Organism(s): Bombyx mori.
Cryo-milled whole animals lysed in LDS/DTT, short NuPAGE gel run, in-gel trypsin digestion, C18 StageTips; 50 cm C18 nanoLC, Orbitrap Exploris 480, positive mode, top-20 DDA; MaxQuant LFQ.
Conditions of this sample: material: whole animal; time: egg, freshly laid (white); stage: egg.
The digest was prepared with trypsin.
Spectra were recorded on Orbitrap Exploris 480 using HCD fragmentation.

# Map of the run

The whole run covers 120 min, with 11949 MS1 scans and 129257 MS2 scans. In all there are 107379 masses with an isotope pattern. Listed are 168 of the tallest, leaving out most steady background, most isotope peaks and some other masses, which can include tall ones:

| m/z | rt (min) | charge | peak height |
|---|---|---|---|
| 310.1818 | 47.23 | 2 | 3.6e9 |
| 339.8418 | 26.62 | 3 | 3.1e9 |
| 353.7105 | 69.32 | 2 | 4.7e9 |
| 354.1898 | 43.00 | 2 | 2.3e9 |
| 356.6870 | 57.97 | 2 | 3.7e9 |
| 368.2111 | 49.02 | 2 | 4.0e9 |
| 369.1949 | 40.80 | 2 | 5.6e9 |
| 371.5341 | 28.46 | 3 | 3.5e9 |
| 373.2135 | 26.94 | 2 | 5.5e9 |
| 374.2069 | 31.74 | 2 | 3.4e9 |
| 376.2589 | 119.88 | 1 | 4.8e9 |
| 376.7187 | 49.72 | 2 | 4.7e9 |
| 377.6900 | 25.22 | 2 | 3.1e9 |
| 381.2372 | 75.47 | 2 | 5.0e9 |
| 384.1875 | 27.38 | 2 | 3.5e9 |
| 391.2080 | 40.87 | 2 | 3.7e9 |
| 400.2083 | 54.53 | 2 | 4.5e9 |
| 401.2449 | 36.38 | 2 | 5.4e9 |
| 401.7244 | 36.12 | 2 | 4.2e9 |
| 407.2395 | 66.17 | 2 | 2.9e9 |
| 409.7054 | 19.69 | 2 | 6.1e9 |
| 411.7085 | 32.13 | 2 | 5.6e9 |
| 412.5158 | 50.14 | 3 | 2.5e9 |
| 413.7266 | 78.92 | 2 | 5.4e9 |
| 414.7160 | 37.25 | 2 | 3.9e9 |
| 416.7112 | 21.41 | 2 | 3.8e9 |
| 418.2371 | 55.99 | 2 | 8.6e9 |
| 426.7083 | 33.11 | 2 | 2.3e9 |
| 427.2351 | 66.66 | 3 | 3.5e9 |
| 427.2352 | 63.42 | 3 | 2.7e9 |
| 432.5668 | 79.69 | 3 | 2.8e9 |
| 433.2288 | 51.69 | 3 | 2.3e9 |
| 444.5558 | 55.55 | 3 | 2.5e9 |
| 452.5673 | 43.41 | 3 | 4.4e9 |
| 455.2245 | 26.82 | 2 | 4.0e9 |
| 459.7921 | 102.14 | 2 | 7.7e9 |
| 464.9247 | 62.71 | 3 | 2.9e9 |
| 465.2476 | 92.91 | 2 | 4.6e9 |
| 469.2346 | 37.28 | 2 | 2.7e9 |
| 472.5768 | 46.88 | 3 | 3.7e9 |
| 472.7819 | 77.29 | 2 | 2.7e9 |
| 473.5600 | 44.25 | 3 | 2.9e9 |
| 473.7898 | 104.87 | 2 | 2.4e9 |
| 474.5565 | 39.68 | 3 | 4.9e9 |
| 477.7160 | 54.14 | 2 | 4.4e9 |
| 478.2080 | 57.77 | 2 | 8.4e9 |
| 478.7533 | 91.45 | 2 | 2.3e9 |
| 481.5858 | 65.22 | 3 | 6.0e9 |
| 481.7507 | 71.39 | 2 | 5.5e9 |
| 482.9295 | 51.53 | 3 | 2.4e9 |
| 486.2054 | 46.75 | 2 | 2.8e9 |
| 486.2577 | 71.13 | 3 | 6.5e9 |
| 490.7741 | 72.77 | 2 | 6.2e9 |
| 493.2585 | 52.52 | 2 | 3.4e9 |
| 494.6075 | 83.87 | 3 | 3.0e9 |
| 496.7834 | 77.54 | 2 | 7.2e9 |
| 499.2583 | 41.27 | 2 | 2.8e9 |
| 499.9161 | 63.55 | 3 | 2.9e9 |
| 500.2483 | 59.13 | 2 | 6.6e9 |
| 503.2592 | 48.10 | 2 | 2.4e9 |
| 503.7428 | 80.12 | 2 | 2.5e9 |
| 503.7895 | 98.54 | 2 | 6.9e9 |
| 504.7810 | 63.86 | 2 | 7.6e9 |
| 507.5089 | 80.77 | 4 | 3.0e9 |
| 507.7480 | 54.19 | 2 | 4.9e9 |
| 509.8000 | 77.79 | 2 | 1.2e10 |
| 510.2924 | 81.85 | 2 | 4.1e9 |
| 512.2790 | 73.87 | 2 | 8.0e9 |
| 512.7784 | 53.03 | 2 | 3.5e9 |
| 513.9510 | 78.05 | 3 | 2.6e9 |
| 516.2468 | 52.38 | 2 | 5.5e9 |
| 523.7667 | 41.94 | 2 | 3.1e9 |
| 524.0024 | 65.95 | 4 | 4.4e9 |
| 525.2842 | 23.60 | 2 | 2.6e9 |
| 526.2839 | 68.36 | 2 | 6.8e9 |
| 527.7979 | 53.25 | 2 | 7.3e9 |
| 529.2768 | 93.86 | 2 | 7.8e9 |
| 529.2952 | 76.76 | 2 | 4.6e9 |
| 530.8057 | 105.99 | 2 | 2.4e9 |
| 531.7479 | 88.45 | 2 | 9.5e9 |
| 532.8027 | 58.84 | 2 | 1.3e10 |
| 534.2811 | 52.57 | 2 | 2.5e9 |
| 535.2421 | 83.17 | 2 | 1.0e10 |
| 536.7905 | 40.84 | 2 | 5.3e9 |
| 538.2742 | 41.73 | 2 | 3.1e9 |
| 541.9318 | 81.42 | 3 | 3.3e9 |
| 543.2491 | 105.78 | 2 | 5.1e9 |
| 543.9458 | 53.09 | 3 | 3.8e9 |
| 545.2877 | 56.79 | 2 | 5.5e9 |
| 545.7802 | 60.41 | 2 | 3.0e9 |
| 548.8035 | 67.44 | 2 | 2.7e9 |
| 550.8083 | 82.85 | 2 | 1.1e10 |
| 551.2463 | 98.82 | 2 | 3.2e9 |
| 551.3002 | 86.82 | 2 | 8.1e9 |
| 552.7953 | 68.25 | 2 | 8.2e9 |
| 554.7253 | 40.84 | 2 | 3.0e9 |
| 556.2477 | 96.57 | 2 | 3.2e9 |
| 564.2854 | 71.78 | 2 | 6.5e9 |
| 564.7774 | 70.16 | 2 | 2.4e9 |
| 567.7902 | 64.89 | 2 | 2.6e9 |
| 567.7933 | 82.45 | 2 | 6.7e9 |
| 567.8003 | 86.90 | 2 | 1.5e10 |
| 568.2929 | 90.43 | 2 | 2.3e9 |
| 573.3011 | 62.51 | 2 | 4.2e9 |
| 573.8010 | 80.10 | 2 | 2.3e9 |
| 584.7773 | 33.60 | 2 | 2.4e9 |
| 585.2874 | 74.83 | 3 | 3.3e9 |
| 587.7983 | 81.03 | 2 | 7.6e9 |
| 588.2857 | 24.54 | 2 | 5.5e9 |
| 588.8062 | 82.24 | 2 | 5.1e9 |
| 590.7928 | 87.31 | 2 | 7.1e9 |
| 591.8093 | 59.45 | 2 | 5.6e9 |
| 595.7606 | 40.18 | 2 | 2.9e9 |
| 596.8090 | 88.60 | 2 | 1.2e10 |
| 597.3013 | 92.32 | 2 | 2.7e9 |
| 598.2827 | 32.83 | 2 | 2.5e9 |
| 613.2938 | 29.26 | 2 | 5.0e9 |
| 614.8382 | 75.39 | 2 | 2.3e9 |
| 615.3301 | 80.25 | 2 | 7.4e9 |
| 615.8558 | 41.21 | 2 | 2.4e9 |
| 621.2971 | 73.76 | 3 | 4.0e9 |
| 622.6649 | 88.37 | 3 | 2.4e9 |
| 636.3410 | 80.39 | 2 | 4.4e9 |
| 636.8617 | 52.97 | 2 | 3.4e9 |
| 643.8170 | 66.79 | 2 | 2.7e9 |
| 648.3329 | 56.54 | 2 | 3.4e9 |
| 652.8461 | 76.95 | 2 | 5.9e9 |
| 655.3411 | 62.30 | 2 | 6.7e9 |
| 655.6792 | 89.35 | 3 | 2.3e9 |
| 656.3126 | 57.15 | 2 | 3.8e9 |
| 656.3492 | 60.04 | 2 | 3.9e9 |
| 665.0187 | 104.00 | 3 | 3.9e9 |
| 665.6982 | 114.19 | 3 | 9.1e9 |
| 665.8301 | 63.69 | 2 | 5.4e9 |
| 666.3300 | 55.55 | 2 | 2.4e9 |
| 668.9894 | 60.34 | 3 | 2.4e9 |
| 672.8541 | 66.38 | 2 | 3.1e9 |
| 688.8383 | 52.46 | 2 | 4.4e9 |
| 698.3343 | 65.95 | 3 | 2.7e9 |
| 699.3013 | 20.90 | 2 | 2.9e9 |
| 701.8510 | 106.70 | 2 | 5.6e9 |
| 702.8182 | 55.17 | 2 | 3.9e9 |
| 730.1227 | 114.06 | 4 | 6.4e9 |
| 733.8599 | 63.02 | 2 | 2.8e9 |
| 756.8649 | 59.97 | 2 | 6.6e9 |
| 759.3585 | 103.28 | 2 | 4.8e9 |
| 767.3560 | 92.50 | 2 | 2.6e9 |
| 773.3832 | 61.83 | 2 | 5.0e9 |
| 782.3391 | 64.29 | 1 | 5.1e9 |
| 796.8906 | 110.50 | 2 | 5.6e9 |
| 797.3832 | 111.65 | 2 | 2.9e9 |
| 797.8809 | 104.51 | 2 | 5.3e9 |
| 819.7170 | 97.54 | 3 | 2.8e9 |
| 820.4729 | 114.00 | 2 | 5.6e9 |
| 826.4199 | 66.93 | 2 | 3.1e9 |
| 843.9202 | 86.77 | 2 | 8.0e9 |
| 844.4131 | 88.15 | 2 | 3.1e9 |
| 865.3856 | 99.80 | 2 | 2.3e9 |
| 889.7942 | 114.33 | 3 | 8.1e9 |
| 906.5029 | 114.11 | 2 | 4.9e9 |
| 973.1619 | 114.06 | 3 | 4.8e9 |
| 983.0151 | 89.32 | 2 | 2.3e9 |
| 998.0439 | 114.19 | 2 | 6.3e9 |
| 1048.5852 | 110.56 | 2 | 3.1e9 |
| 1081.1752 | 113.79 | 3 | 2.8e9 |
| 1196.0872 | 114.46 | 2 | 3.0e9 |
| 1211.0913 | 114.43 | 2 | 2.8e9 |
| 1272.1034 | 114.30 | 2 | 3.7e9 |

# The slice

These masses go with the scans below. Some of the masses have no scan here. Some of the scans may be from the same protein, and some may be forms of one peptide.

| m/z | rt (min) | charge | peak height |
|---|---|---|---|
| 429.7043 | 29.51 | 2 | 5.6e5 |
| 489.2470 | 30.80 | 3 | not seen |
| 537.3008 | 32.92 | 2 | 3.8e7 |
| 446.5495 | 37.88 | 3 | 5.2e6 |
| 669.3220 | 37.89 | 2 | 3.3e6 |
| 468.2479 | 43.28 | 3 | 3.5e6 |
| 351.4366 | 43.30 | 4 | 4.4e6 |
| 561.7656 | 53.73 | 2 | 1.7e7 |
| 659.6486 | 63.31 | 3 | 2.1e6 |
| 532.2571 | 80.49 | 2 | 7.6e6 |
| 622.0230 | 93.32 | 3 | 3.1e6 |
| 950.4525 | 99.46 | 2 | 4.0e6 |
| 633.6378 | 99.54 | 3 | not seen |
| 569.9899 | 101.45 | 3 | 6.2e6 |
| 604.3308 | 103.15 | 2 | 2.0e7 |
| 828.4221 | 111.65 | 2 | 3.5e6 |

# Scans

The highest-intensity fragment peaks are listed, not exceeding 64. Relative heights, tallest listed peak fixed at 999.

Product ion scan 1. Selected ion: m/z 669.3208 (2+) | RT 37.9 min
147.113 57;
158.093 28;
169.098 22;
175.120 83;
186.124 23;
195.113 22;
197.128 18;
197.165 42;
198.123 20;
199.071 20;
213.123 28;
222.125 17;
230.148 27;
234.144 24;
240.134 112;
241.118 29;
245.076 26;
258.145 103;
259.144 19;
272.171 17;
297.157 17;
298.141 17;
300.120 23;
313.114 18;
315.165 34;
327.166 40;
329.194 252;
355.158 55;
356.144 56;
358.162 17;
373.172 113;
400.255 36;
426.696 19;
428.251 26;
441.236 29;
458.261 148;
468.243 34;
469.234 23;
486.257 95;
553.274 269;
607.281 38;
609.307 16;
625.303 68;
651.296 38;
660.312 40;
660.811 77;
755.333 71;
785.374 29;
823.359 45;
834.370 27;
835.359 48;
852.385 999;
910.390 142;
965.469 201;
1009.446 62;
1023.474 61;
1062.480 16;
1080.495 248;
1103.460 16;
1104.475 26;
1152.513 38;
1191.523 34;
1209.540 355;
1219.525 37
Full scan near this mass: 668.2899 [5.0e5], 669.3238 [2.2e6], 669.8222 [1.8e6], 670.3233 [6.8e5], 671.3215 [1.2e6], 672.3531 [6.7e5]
Peak identities: {"y1-NH3": 158.093, "y1": 175.120, "a2": 230.148, "b2-H2O": 240.134, "b2-NH3": 241.118, "int(ED)": 245.076, "b2": 258.145, "y2-NH3": 259.144, "int(PSD)": 300.120, "b3-H2O": 355.158, "b3-NH3": 356.144, "int(EDL)": 358.162, "b3": 373.172, "y8^2": 426.696, "a4": 458.261, "b4-H2O": 468.243, "b4-NH3": 469.234, "b4": 486.257, "y5": 553.274, "precursor-H2O^2": 660.312, "precursor-NH3^2": 660.811, "y7": 755.333, "b7": 785.374, "y8-H2O": 834.370, "y8-NH3": 835.359, "y8": 852.385, "y9": 965.469, "b10": 1062.480, "y10": 1080.495, "y11-H2O": 1191.523, "y11": 1209.540}
Ranked matches: {"KEDLPSDYGGTR": "near certain, 99%"}

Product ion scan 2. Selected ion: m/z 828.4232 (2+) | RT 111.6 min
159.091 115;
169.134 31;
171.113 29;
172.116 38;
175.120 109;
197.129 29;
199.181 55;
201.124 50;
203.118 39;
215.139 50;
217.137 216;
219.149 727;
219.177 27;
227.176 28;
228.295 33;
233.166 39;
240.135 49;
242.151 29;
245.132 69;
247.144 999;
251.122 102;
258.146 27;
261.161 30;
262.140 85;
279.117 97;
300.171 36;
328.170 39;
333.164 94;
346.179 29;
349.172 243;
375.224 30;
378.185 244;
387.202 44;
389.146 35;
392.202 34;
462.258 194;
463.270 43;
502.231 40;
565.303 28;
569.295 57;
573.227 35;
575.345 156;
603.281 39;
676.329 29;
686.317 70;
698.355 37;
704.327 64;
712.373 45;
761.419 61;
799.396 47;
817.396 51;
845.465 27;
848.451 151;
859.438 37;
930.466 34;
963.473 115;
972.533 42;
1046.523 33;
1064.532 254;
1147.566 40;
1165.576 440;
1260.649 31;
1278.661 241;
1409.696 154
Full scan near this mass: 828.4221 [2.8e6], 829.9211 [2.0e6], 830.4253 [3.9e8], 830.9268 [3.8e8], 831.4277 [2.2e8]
Peak identities: {"imm. W": 159.091, "int(LT-H2O)": 197.129, "int(LL-CO)": 199.181, "int(LS)": 201.124, "int(LT)": 215.139, "int(ML-CO)": 217.137, "a2": 219.149, "int(LL)": 227.176, "int(ML)": 245.132, "b2": 247.144, "int(FM-CO)": 251.122, "y2": 262.140, "int(FM)": 279.117, "int(WL)": 300.171, "int(MLT-H2O)": 328.170, "int(MLT)": 346.179, "y3": 349.172, "b3": 378.185, "int(SWL)": 387.202, "int(DSW)": 389.146, "int(FML)": 392.202, "y4": 462.258, "int(DSWL)": 502.231, "y5": 575.345, "y6": 761.419, "y7": 848.451, "y8": 963.473, "y9-H2O": 1046.523, "y9": 1064.532, "y10-H2O": 1147.566, "y10": 1165.576, "y11-H2O": 1260.649, "y11": 1278.661, "y12": 1409.696}
Ranked matches: {"VFMLTTDSWLLSDK": "near certain, 99%"}

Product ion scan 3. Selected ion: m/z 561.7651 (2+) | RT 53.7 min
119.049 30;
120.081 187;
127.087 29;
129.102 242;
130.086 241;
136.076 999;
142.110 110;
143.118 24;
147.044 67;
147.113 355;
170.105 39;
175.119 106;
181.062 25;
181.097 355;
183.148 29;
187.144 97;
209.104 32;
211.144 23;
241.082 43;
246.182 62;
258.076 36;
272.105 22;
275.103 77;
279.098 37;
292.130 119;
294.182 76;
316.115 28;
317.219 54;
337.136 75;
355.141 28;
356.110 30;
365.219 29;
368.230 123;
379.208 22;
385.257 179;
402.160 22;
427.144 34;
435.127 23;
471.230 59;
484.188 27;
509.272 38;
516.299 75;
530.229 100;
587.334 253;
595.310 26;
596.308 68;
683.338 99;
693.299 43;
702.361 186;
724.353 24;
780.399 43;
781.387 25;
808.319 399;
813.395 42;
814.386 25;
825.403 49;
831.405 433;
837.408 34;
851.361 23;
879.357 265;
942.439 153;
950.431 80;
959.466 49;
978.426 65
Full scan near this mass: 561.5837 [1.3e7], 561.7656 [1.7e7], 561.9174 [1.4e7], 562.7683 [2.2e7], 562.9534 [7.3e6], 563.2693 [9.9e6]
Peak identities: {"imm. Y": 136.076, "y1": 175.119, "int(PI-CO)": 183.148, "int(PI)": 211.144, "b2-NH3": 275.103, "b2": 292.130, "int(EDA)": 316.115, "y3-NH3": 368.230, "y3": 385.257, "y8-H2O^2": 471.230, "y4": 516.299, "y5": 587.334, "y6": 702.361, "y7-H2O": 813.395, "y7-NH3": 814.386, "y7": 831.405, "y8-NH3": 942.439, "y8": 959.466}
Ranked matches: {"YQEDAMPIR": "near certain, 99%"}

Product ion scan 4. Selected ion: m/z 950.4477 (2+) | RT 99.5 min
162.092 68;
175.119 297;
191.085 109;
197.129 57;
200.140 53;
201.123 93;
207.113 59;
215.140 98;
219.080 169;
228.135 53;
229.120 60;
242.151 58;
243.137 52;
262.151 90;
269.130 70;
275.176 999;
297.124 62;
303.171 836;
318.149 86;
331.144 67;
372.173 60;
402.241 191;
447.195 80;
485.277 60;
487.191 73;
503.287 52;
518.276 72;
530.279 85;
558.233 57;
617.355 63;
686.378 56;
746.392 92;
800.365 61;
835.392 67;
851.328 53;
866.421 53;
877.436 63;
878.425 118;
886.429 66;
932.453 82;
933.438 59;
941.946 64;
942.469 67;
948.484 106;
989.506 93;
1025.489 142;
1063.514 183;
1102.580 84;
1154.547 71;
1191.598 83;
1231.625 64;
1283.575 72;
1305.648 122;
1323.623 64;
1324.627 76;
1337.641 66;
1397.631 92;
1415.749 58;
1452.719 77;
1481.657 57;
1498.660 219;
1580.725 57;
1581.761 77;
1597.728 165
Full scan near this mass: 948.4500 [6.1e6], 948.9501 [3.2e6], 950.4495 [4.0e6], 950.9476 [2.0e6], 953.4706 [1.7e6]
Peak identities: {"y1": 175.119, "a2": 191.085, "b2": 219.080, "y2": 262.151, "b3": 318.149, "b4": 447.195, "y5": 617.355, "y6": 746.392, "y7": 877.436, "y8": 948.484, "y9": 1063.514, "y10": 1191.598, "y11": 1305.648, "y12": 1452.719, "y13": 1581.761}
Ranked matches: {"SMVEFNKDAMELLESR via the M+1 peak": "very likely, 90%"}

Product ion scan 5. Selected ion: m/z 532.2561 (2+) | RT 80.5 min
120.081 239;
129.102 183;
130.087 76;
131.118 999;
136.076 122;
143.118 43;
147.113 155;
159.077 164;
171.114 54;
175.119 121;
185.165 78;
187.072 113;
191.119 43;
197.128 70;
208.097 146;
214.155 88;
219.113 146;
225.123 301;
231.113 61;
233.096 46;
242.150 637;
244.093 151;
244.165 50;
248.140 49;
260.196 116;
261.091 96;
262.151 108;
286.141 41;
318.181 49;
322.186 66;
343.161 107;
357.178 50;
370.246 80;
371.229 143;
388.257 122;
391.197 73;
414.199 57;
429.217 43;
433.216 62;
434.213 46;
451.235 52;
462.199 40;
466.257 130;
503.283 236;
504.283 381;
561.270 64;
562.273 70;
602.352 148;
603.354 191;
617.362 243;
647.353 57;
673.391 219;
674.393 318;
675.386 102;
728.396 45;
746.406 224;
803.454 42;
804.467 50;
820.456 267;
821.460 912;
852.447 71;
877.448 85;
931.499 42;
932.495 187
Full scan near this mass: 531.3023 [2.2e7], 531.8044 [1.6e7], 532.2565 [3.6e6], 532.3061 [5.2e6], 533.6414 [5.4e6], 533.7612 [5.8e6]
Peak identities: {"a2": 159.077, "y1": 175.119, "b2": 187.072, "y2": 262.151, "y3": 391.197, "y4": 504.283, "y5": 617.362, "y6-H2O": 728.396, "y6": 746.406, "y7": 877.448}
Ranked matches: {"DAMELLESR": "near certain, 99%"}

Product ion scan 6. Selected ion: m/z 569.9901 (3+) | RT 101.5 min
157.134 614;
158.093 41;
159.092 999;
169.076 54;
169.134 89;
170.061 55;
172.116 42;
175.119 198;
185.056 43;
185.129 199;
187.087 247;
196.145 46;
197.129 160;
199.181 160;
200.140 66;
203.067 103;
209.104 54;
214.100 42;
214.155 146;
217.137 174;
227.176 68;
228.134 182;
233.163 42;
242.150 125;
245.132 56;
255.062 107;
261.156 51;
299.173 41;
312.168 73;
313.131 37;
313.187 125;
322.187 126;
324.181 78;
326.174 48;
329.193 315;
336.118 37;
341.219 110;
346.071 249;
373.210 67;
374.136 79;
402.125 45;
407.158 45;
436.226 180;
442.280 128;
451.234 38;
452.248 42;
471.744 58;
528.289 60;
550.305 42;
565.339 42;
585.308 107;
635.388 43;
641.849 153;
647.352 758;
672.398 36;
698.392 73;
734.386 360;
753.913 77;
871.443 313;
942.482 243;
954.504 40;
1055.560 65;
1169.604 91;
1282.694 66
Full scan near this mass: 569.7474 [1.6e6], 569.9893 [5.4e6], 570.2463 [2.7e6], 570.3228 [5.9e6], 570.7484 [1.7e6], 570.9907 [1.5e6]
Peak identities: {"a2": 157.134, "y1-NH3": 158.093, "y1": 175.119, "b2": 185.129, "int(IL-CO)": 199.181, "int(LN-CO)": 200.140, "int(AH)": 209.104, "int(LQ-CO)": 214.155, "int(IL)": 227.176, "int(LN)": 228.134, "int(LQ)": 242.150, "int(NLA)": 299.173, "y3-NH3": 312.168, "b3": 313.187, "int(LAH)": 322.187, "y3": 329.193, "int(ILN)": 341.219, "y7^2": 436.226, "y4": 442.280, "y8^2": 471.744, "y9^2": 528.289, "y10^2": 585.308, "b6-H2O": 635.388, "y11^2": 641.849, "y12^2": 698.392, "y6": 734.386, "y13-NH3^2": 753.913, "y7": 871.443, "y8": 942.482, "y9": 1055.560, "y10": 1169.604, "y11": 1282.694}
Ranked matches: {"ALQILNLAHYEIPGR": "near certain, 99%"}

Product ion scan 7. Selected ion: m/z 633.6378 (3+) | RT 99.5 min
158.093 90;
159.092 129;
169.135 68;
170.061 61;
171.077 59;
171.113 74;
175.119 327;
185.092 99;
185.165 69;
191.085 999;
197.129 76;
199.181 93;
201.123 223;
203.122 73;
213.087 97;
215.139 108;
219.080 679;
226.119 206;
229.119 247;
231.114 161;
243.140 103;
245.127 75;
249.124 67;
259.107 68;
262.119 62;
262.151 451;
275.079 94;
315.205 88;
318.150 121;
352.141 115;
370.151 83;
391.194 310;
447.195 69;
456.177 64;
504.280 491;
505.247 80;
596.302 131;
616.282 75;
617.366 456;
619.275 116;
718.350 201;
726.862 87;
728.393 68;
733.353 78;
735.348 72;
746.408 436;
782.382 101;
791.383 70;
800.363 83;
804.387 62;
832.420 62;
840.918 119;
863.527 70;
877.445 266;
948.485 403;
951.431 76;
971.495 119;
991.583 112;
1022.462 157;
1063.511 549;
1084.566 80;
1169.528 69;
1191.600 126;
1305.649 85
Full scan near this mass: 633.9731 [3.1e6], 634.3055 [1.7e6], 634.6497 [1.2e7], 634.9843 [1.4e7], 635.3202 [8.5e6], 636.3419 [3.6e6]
Relative to scan 5, the neutral mass is about 835.39 Da heavier. The peaks in common include that scan's y1, y2, y3, y4, y5, y6 and y7. Shifted by that mass: scan 5's b2 to 1022.462 (b9 here).
Peak identities: {"y1-NH3": 158.093, "y1": 175.119, "a2": 191.085, "int(VE-CO)": 201.123, "b2": 219.080, "int(VE)": 229.119, "y2-NH3": 245.127, "int(FN)": 262.119, "y2": 262.151, "b3": 318.150, "y3": 391.194, "b4": 447.195, "y4": 504.280, "y10^2": 596.302, "y5": 617.366, "y12-NH3^2": 718.350, "y12^2": 726.862, "y6-H2O": 728.393, "y6": 746.408, "y13-H2O^2": 782.382, "y13^2": 791.383, "y14^2": 840.918, "y7": 877.445, "y8": 948.485, "b8": 951.431, "b9": 1022.462, "y9": 1063.511, "y10": 1191.600, "y11": 1305.649}
Ranked matches: {"SMVEFNKDAMELLESR": "near certain, 99%"}

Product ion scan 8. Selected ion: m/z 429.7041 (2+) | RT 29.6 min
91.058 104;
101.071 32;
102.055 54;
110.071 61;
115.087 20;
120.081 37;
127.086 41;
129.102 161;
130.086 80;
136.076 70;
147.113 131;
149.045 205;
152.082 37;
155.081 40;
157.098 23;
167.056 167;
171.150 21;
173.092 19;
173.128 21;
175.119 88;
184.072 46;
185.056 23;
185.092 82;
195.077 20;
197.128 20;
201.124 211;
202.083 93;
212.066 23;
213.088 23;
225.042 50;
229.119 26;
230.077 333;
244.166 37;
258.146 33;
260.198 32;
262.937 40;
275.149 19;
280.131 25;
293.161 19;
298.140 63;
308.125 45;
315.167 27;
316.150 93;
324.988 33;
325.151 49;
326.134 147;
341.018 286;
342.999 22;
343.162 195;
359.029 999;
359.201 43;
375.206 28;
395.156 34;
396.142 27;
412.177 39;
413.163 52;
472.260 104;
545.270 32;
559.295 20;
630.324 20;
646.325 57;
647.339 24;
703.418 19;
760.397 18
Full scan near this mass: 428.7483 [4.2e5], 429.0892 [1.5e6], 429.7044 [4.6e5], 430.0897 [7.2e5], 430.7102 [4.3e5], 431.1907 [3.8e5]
Peak identities: {"y1-H2O": 129.102, "y1-NH3": 130.086, "y1": 147.113, "a2": 185.092, "b2-H2O": 195.077, "b2": 213.088, "y3": 375.206, "y4": 472.260, "y5": 559.295, "y6": 646.325}
Ranked matches: {"DPSSPPMK": "very likely, 90%"}

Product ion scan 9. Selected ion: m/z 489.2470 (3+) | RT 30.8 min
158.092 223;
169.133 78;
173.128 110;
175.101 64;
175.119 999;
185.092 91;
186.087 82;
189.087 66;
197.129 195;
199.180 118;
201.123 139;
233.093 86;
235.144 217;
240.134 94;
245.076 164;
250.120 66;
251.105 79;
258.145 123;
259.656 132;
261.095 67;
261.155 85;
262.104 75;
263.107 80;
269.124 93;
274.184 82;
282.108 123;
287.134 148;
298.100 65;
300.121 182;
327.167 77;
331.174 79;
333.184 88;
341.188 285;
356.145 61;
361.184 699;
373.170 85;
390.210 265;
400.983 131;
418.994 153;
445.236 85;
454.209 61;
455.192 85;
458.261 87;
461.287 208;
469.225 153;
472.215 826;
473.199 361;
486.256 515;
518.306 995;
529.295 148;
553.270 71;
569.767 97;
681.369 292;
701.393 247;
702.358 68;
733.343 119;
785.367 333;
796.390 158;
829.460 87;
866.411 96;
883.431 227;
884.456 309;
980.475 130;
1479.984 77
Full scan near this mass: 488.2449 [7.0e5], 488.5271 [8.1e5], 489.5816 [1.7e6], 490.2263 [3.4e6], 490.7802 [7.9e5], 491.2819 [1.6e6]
Relative to scan 1, this peptide measures about 128.09 Da heavier. The peaks in common include that scan's b2, b3, b4 and b7. Shifted by that mass: scan 1's y5 to 681.369 (y6 here), y7 to 883.431 (y8 here), y8 to 980.475 (y9 here).
Peak identities: {"b2-H2O": 240.134, "b2": 258.145, "y5^2": 259.656, "int(PSD-H2O)": 282.108, "int(PSD)": 300.121, "b6-NH3^2": 327.167, "y6^2": 341.188, "b3-NH3": 356.145, "b3": 373.170, "a4": 458.261, "y4": 461.287, "b4-NH3": 469.225, "b4": 486.256, "y5": 518.306, "y6": 681.369, "b7": 785.367, "y7": 796.390, "y8-NH3": 866.411, "y8": 883.431, "y9": 980.475}
Ranked matches: {"KEDLPSDYGGTRK": "near certain, 99%"}

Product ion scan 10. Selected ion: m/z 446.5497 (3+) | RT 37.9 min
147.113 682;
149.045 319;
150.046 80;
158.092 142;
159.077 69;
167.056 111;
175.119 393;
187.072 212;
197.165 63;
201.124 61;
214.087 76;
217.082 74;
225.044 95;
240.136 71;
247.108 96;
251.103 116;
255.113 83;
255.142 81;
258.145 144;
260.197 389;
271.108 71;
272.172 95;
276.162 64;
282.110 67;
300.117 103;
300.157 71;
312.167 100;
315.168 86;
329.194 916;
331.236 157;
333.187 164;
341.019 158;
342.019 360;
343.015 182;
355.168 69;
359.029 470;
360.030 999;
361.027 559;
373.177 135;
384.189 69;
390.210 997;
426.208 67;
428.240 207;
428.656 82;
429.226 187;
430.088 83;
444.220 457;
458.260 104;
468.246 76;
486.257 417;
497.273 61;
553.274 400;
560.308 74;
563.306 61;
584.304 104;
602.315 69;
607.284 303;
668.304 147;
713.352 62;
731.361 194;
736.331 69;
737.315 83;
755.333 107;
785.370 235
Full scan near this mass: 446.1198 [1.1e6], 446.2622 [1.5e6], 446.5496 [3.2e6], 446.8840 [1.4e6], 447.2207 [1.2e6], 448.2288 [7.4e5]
The same neutral mass as scan 1, in a different charge state and at about the same time. The peaks in common include scan 1's b2, b3, b4, b7, y1, y5 and y7.
Peak identities: {"y1-NH3": 158.092, "y1": 175.119, "b2-H2O": 240.136, "b2": 258.145, "y3": 333.187, "b3": 373.177, "y4": 390.210, "a4": 458.260, "b4-H2O": 468.246, "b4": 486.257, "y5": 553.274, "y6": 668.304, "y7-H2O": 737.315, "y7": 755.333, "b7": 785.370}
Ranked matches: {"KEDLPSDYGGTR": "near certain, 99%"}

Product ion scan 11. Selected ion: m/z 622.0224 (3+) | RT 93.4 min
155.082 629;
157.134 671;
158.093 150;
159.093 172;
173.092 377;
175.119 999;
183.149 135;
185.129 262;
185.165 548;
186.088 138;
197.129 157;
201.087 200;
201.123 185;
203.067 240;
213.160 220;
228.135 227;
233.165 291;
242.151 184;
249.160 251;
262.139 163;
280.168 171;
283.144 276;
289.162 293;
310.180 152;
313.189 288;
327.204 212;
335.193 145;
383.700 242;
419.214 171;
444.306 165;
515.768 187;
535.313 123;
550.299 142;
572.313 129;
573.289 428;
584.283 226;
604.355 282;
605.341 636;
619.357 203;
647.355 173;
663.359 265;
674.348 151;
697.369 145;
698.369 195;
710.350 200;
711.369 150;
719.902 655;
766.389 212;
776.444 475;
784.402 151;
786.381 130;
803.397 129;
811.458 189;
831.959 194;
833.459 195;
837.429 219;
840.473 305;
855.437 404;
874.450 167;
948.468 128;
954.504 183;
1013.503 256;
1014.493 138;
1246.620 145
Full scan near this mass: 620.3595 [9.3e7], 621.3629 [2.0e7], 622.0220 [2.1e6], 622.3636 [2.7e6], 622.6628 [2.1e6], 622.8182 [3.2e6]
Relative to scan 6, the neutral mass is about 156.10 Da heavier. The peaks in common include that scan's b2, b3 and y1. Moved by the same mass, divided by the ion's charge: scan 6's y10^2 to 663.359 (y11^2 here), y11^2 to 719.902 (y12^2 here), y12^2 to 776.444 (y13^2 here).
Peak identities: {"a2": 157.134, "y1-NH3": 158.093, "y1": 175.119, "b2": 185.129, "b3": 313.189, "y11^2": 663.359, "y12^2": 719.902, "y13^2": 776.444, "y14-NH3^2": 831.959, "y14^2": 840.473}
Ranked matches: {"ALQILNLAHYEIPGRR": "very likely, 90%"}

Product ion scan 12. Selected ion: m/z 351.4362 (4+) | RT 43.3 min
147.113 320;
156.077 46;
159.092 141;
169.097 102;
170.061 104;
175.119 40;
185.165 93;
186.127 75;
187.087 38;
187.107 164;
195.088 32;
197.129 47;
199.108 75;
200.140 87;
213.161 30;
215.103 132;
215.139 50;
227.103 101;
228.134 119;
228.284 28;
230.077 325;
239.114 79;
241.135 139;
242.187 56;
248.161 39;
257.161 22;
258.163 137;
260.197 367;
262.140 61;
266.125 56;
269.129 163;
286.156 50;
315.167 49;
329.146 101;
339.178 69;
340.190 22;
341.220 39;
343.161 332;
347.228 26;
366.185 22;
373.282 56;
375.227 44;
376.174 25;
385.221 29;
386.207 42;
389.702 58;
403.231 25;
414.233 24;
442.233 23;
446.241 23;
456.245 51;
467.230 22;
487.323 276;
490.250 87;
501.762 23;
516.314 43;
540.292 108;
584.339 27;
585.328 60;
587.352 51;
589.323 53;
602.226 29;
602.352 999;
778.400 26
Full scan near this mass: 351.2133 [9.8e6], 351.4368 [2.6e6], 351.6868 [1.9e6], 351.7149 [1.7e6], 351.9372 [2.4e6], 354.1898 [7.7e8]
Peak identities: {"y1": 147.113, "imm. W": 159.092, "y2-H2O": 257.161, "a2": 258.163, "b2": 286.156, "y5^2": 339.178, "y3-H2O": 385.221, "y3-NH3": 386.207, "y6^2": 389.702, "y3": 403.231, "y7^2": 446.241, "y8-H2O^2": 501.762, "y4": 540.292, "y6": 778.400}
Ranked matches: {"WVPEITHHQQK": "near certain, 99%"}

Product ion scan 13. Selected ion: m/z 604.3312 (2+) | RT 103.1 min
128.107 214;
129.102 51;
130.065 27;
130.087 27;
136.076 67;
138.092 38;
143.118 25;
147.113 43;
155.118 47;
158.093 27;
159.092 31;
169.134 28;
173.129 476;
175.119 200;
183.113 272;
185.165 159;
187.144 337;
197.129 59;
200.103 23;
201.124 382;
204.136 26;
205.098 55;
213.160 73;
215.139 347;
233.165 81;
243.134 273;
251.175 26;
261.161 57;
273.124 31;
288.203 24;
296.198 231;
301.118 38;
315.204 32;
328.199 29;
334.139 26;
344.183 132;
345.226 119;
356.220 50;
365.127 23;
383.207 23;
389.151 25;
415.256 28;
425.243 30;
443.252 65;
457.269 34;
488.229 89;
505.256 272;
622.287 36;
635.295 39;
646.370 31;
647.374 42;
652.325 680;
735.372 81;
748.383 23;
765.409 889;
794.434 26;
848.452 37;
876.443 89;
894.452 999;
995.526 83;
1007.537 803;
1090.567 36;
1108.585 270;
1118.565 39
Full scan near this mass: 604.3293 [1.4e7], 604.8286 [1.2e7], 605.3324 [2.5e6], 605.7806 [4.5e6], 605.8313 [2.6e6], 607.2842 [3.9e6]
Peak identities: {"y1-NH3": 158.093, "a2": 173.129, "y1": 175.119, "b2-H2O": 183.113, "int(TL-CO)": 187.144, "int(TL-H2O)": 197.129, "b2": 201.124, "int(TL)": 215.139, "int(LF-CO)": 233.165, "int(LE)": 243.134, "int(LF)": 261.161, "y2": 288.203, "b3-H2O": 296.198, "y3-NH3": 328.199, "int(TLE)": 344.183, "y3": 345.226, "int(LEL)": 356.220, "int(FC[Carbamidomethyl]G)": 365.127, "y6^2": 383.207, "a4": 415.256, "b4-H2O": 425.243, "b4": 443.252, "int(TLEL)": 457.269, "y4-NH3": 488.229, "y4": 505.256, "y5-NH3": 635.295, "y5": 652.325, "y6-NH3": 748.383, "y6": 765.409, "y7-H2O": 876.443, "y7": 894.452, "y8": 1007.537, "y9-H2O": 1090.567, "y9": 1108.585}
Ranked matches: {"VTLELFC[Carbamidomethyl]GIR": "near certain, 99%"}
Apparently also in the isolation window: VIFILC[Carbamidomethyl]DVTK (2+), giving y1 147.113, b2 213.160, y5 622.287, y6 735.372, y7 848.452, y8 995.526

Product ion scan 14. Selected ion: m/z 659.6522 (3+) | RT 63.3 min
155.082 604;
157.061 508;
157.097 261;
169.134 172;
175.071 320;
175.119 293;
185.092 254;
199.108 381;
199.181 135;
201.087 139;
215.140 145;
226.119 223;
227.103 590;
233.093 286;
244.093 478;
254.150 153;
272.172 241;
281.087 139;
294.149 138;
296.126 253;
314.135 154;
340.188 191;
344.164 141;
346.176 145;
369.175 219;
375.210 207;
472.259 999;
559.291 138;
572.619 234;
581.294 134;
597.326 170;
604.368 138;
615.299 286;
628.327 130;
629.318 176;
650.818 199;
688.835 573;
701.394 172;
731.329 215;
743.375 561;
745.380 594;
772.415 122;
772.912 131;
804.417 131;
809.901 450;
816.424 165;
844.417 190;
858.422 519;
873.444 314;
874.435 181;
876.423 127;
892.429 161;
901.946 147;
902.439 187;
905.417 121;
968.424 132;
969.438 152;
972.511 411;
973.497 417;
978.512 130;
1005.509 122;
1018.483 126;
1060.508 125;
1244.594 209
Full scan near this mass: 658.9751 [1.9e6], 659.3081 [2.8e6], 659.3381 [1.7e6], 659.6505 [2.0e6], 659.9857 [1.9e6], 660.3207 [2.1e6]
Compared with scan 8, the neutral mass is about 1118.54 Da heavier. Shared peaks include that scan's y3, y4 and y5.
Peak identities: {"b2-H2O": 157.061, "b2": 175.071, "b3-H2O": 244.093, "int(SPE-H2O)": 296.126, "int(SPE)": 314.135, "int(PEL)": 340.188, "int(PSSP)": 369.175, "y3": 375.210, "y4": 472.259, "y5": 559.291, "y15^3": 572.619, "y11^2": 615.299, "y12^2": 688.835, "y7": 743.375, "y13^2": 745.380, "y14^2": 809.901, "y15^2": 858.422, "y16^2": 901.946, "y16^2 13C": 902.439}
Ranked matches: {"SSSPELFTNRDPSSPPMK": "near certain, 99%"}

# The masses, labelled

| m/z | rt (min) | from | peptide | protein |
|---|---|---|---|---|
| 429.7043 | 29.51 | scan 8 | DPSSPPMK | CRAL-TRIO domain-containing protein (A0A8R2AJK6) |
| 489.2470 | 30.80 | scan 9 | KEDLPSDYGGTRK | CRAL-TRIO domain-containing protein (A0A8R2AJK6) |
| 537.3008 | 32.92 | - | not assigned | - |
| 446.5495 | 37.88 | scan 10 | KEDLPSDYGGTR | CRAL-TRIO domain-containing protein (A0A8R2AJK6) |
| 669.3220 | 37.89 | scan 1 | KEDLPSDYGGTR | CRAL-TRIO domain-containing protein (A0A8R2AJK6) |
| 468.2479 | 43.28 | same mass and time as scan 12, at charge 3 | WVPEITHHQQK | Cdc42 homolog (A0A8R2AXP0) |
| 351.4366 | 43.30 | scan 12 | WVPEITHHQQK | Cdc42 homolog (A0A8R2AXP0) |
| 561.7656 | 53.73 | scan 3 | YQEDAMPIR | CRAL-TRIO domain-containing protein (A0A8R2AJK6) |
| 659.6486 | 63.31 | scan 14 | SSSPELFTNRDPSSPPMK | CRAL-TRIO domain-containing protein (A0A8R2AJK6) |
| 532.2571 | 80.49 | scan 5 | DAMELLESR | CRAL-TRIO domain-containing protein (A0A8R2AJK6) |
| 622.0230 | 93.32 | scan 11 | ALQILNLAHYEIPGRR | CRAL-TRIO domain-containing protein (A0A8R2AJK6) |
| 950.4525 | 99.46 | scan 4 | SMVEFNKDAMELLESR via the M+1 peak | CRAL-TRIO domain-containing protein (A0A8R2AJK6) |
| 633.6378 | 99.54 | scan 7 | SMVEFNKDAMELLESR | CRAL-TRIO domain-containing protein (A0A8R2AJK6) |
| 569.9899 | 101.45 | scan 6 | ALQILNLAHYEIPGR | CRAL-TRIO domain-containing protein (A0A8R2AJK6) |
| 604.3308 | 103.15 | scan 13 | VTLELFC[Carbamidomethyl]GIR | CRAL-TRIO domain-containing protein (A0A8R2AJK6) |
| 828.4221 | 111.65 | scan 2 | VFMLTTDSWLLSDK | CRAL-TRIO domain-containing protein (A0A8R2AJK6) |

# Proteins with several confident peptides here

- Scans 1, 2, 3, 4, 5, 6, 7, 8, 9, 10, 11, 13 and 14: 11 peptides of CRAL-TRIO domain-containing protein (A0A8R2AJK6). These scans cover residues 50-77, 79-94, 117-130, 164-172 and 220-248 of its 283 residues.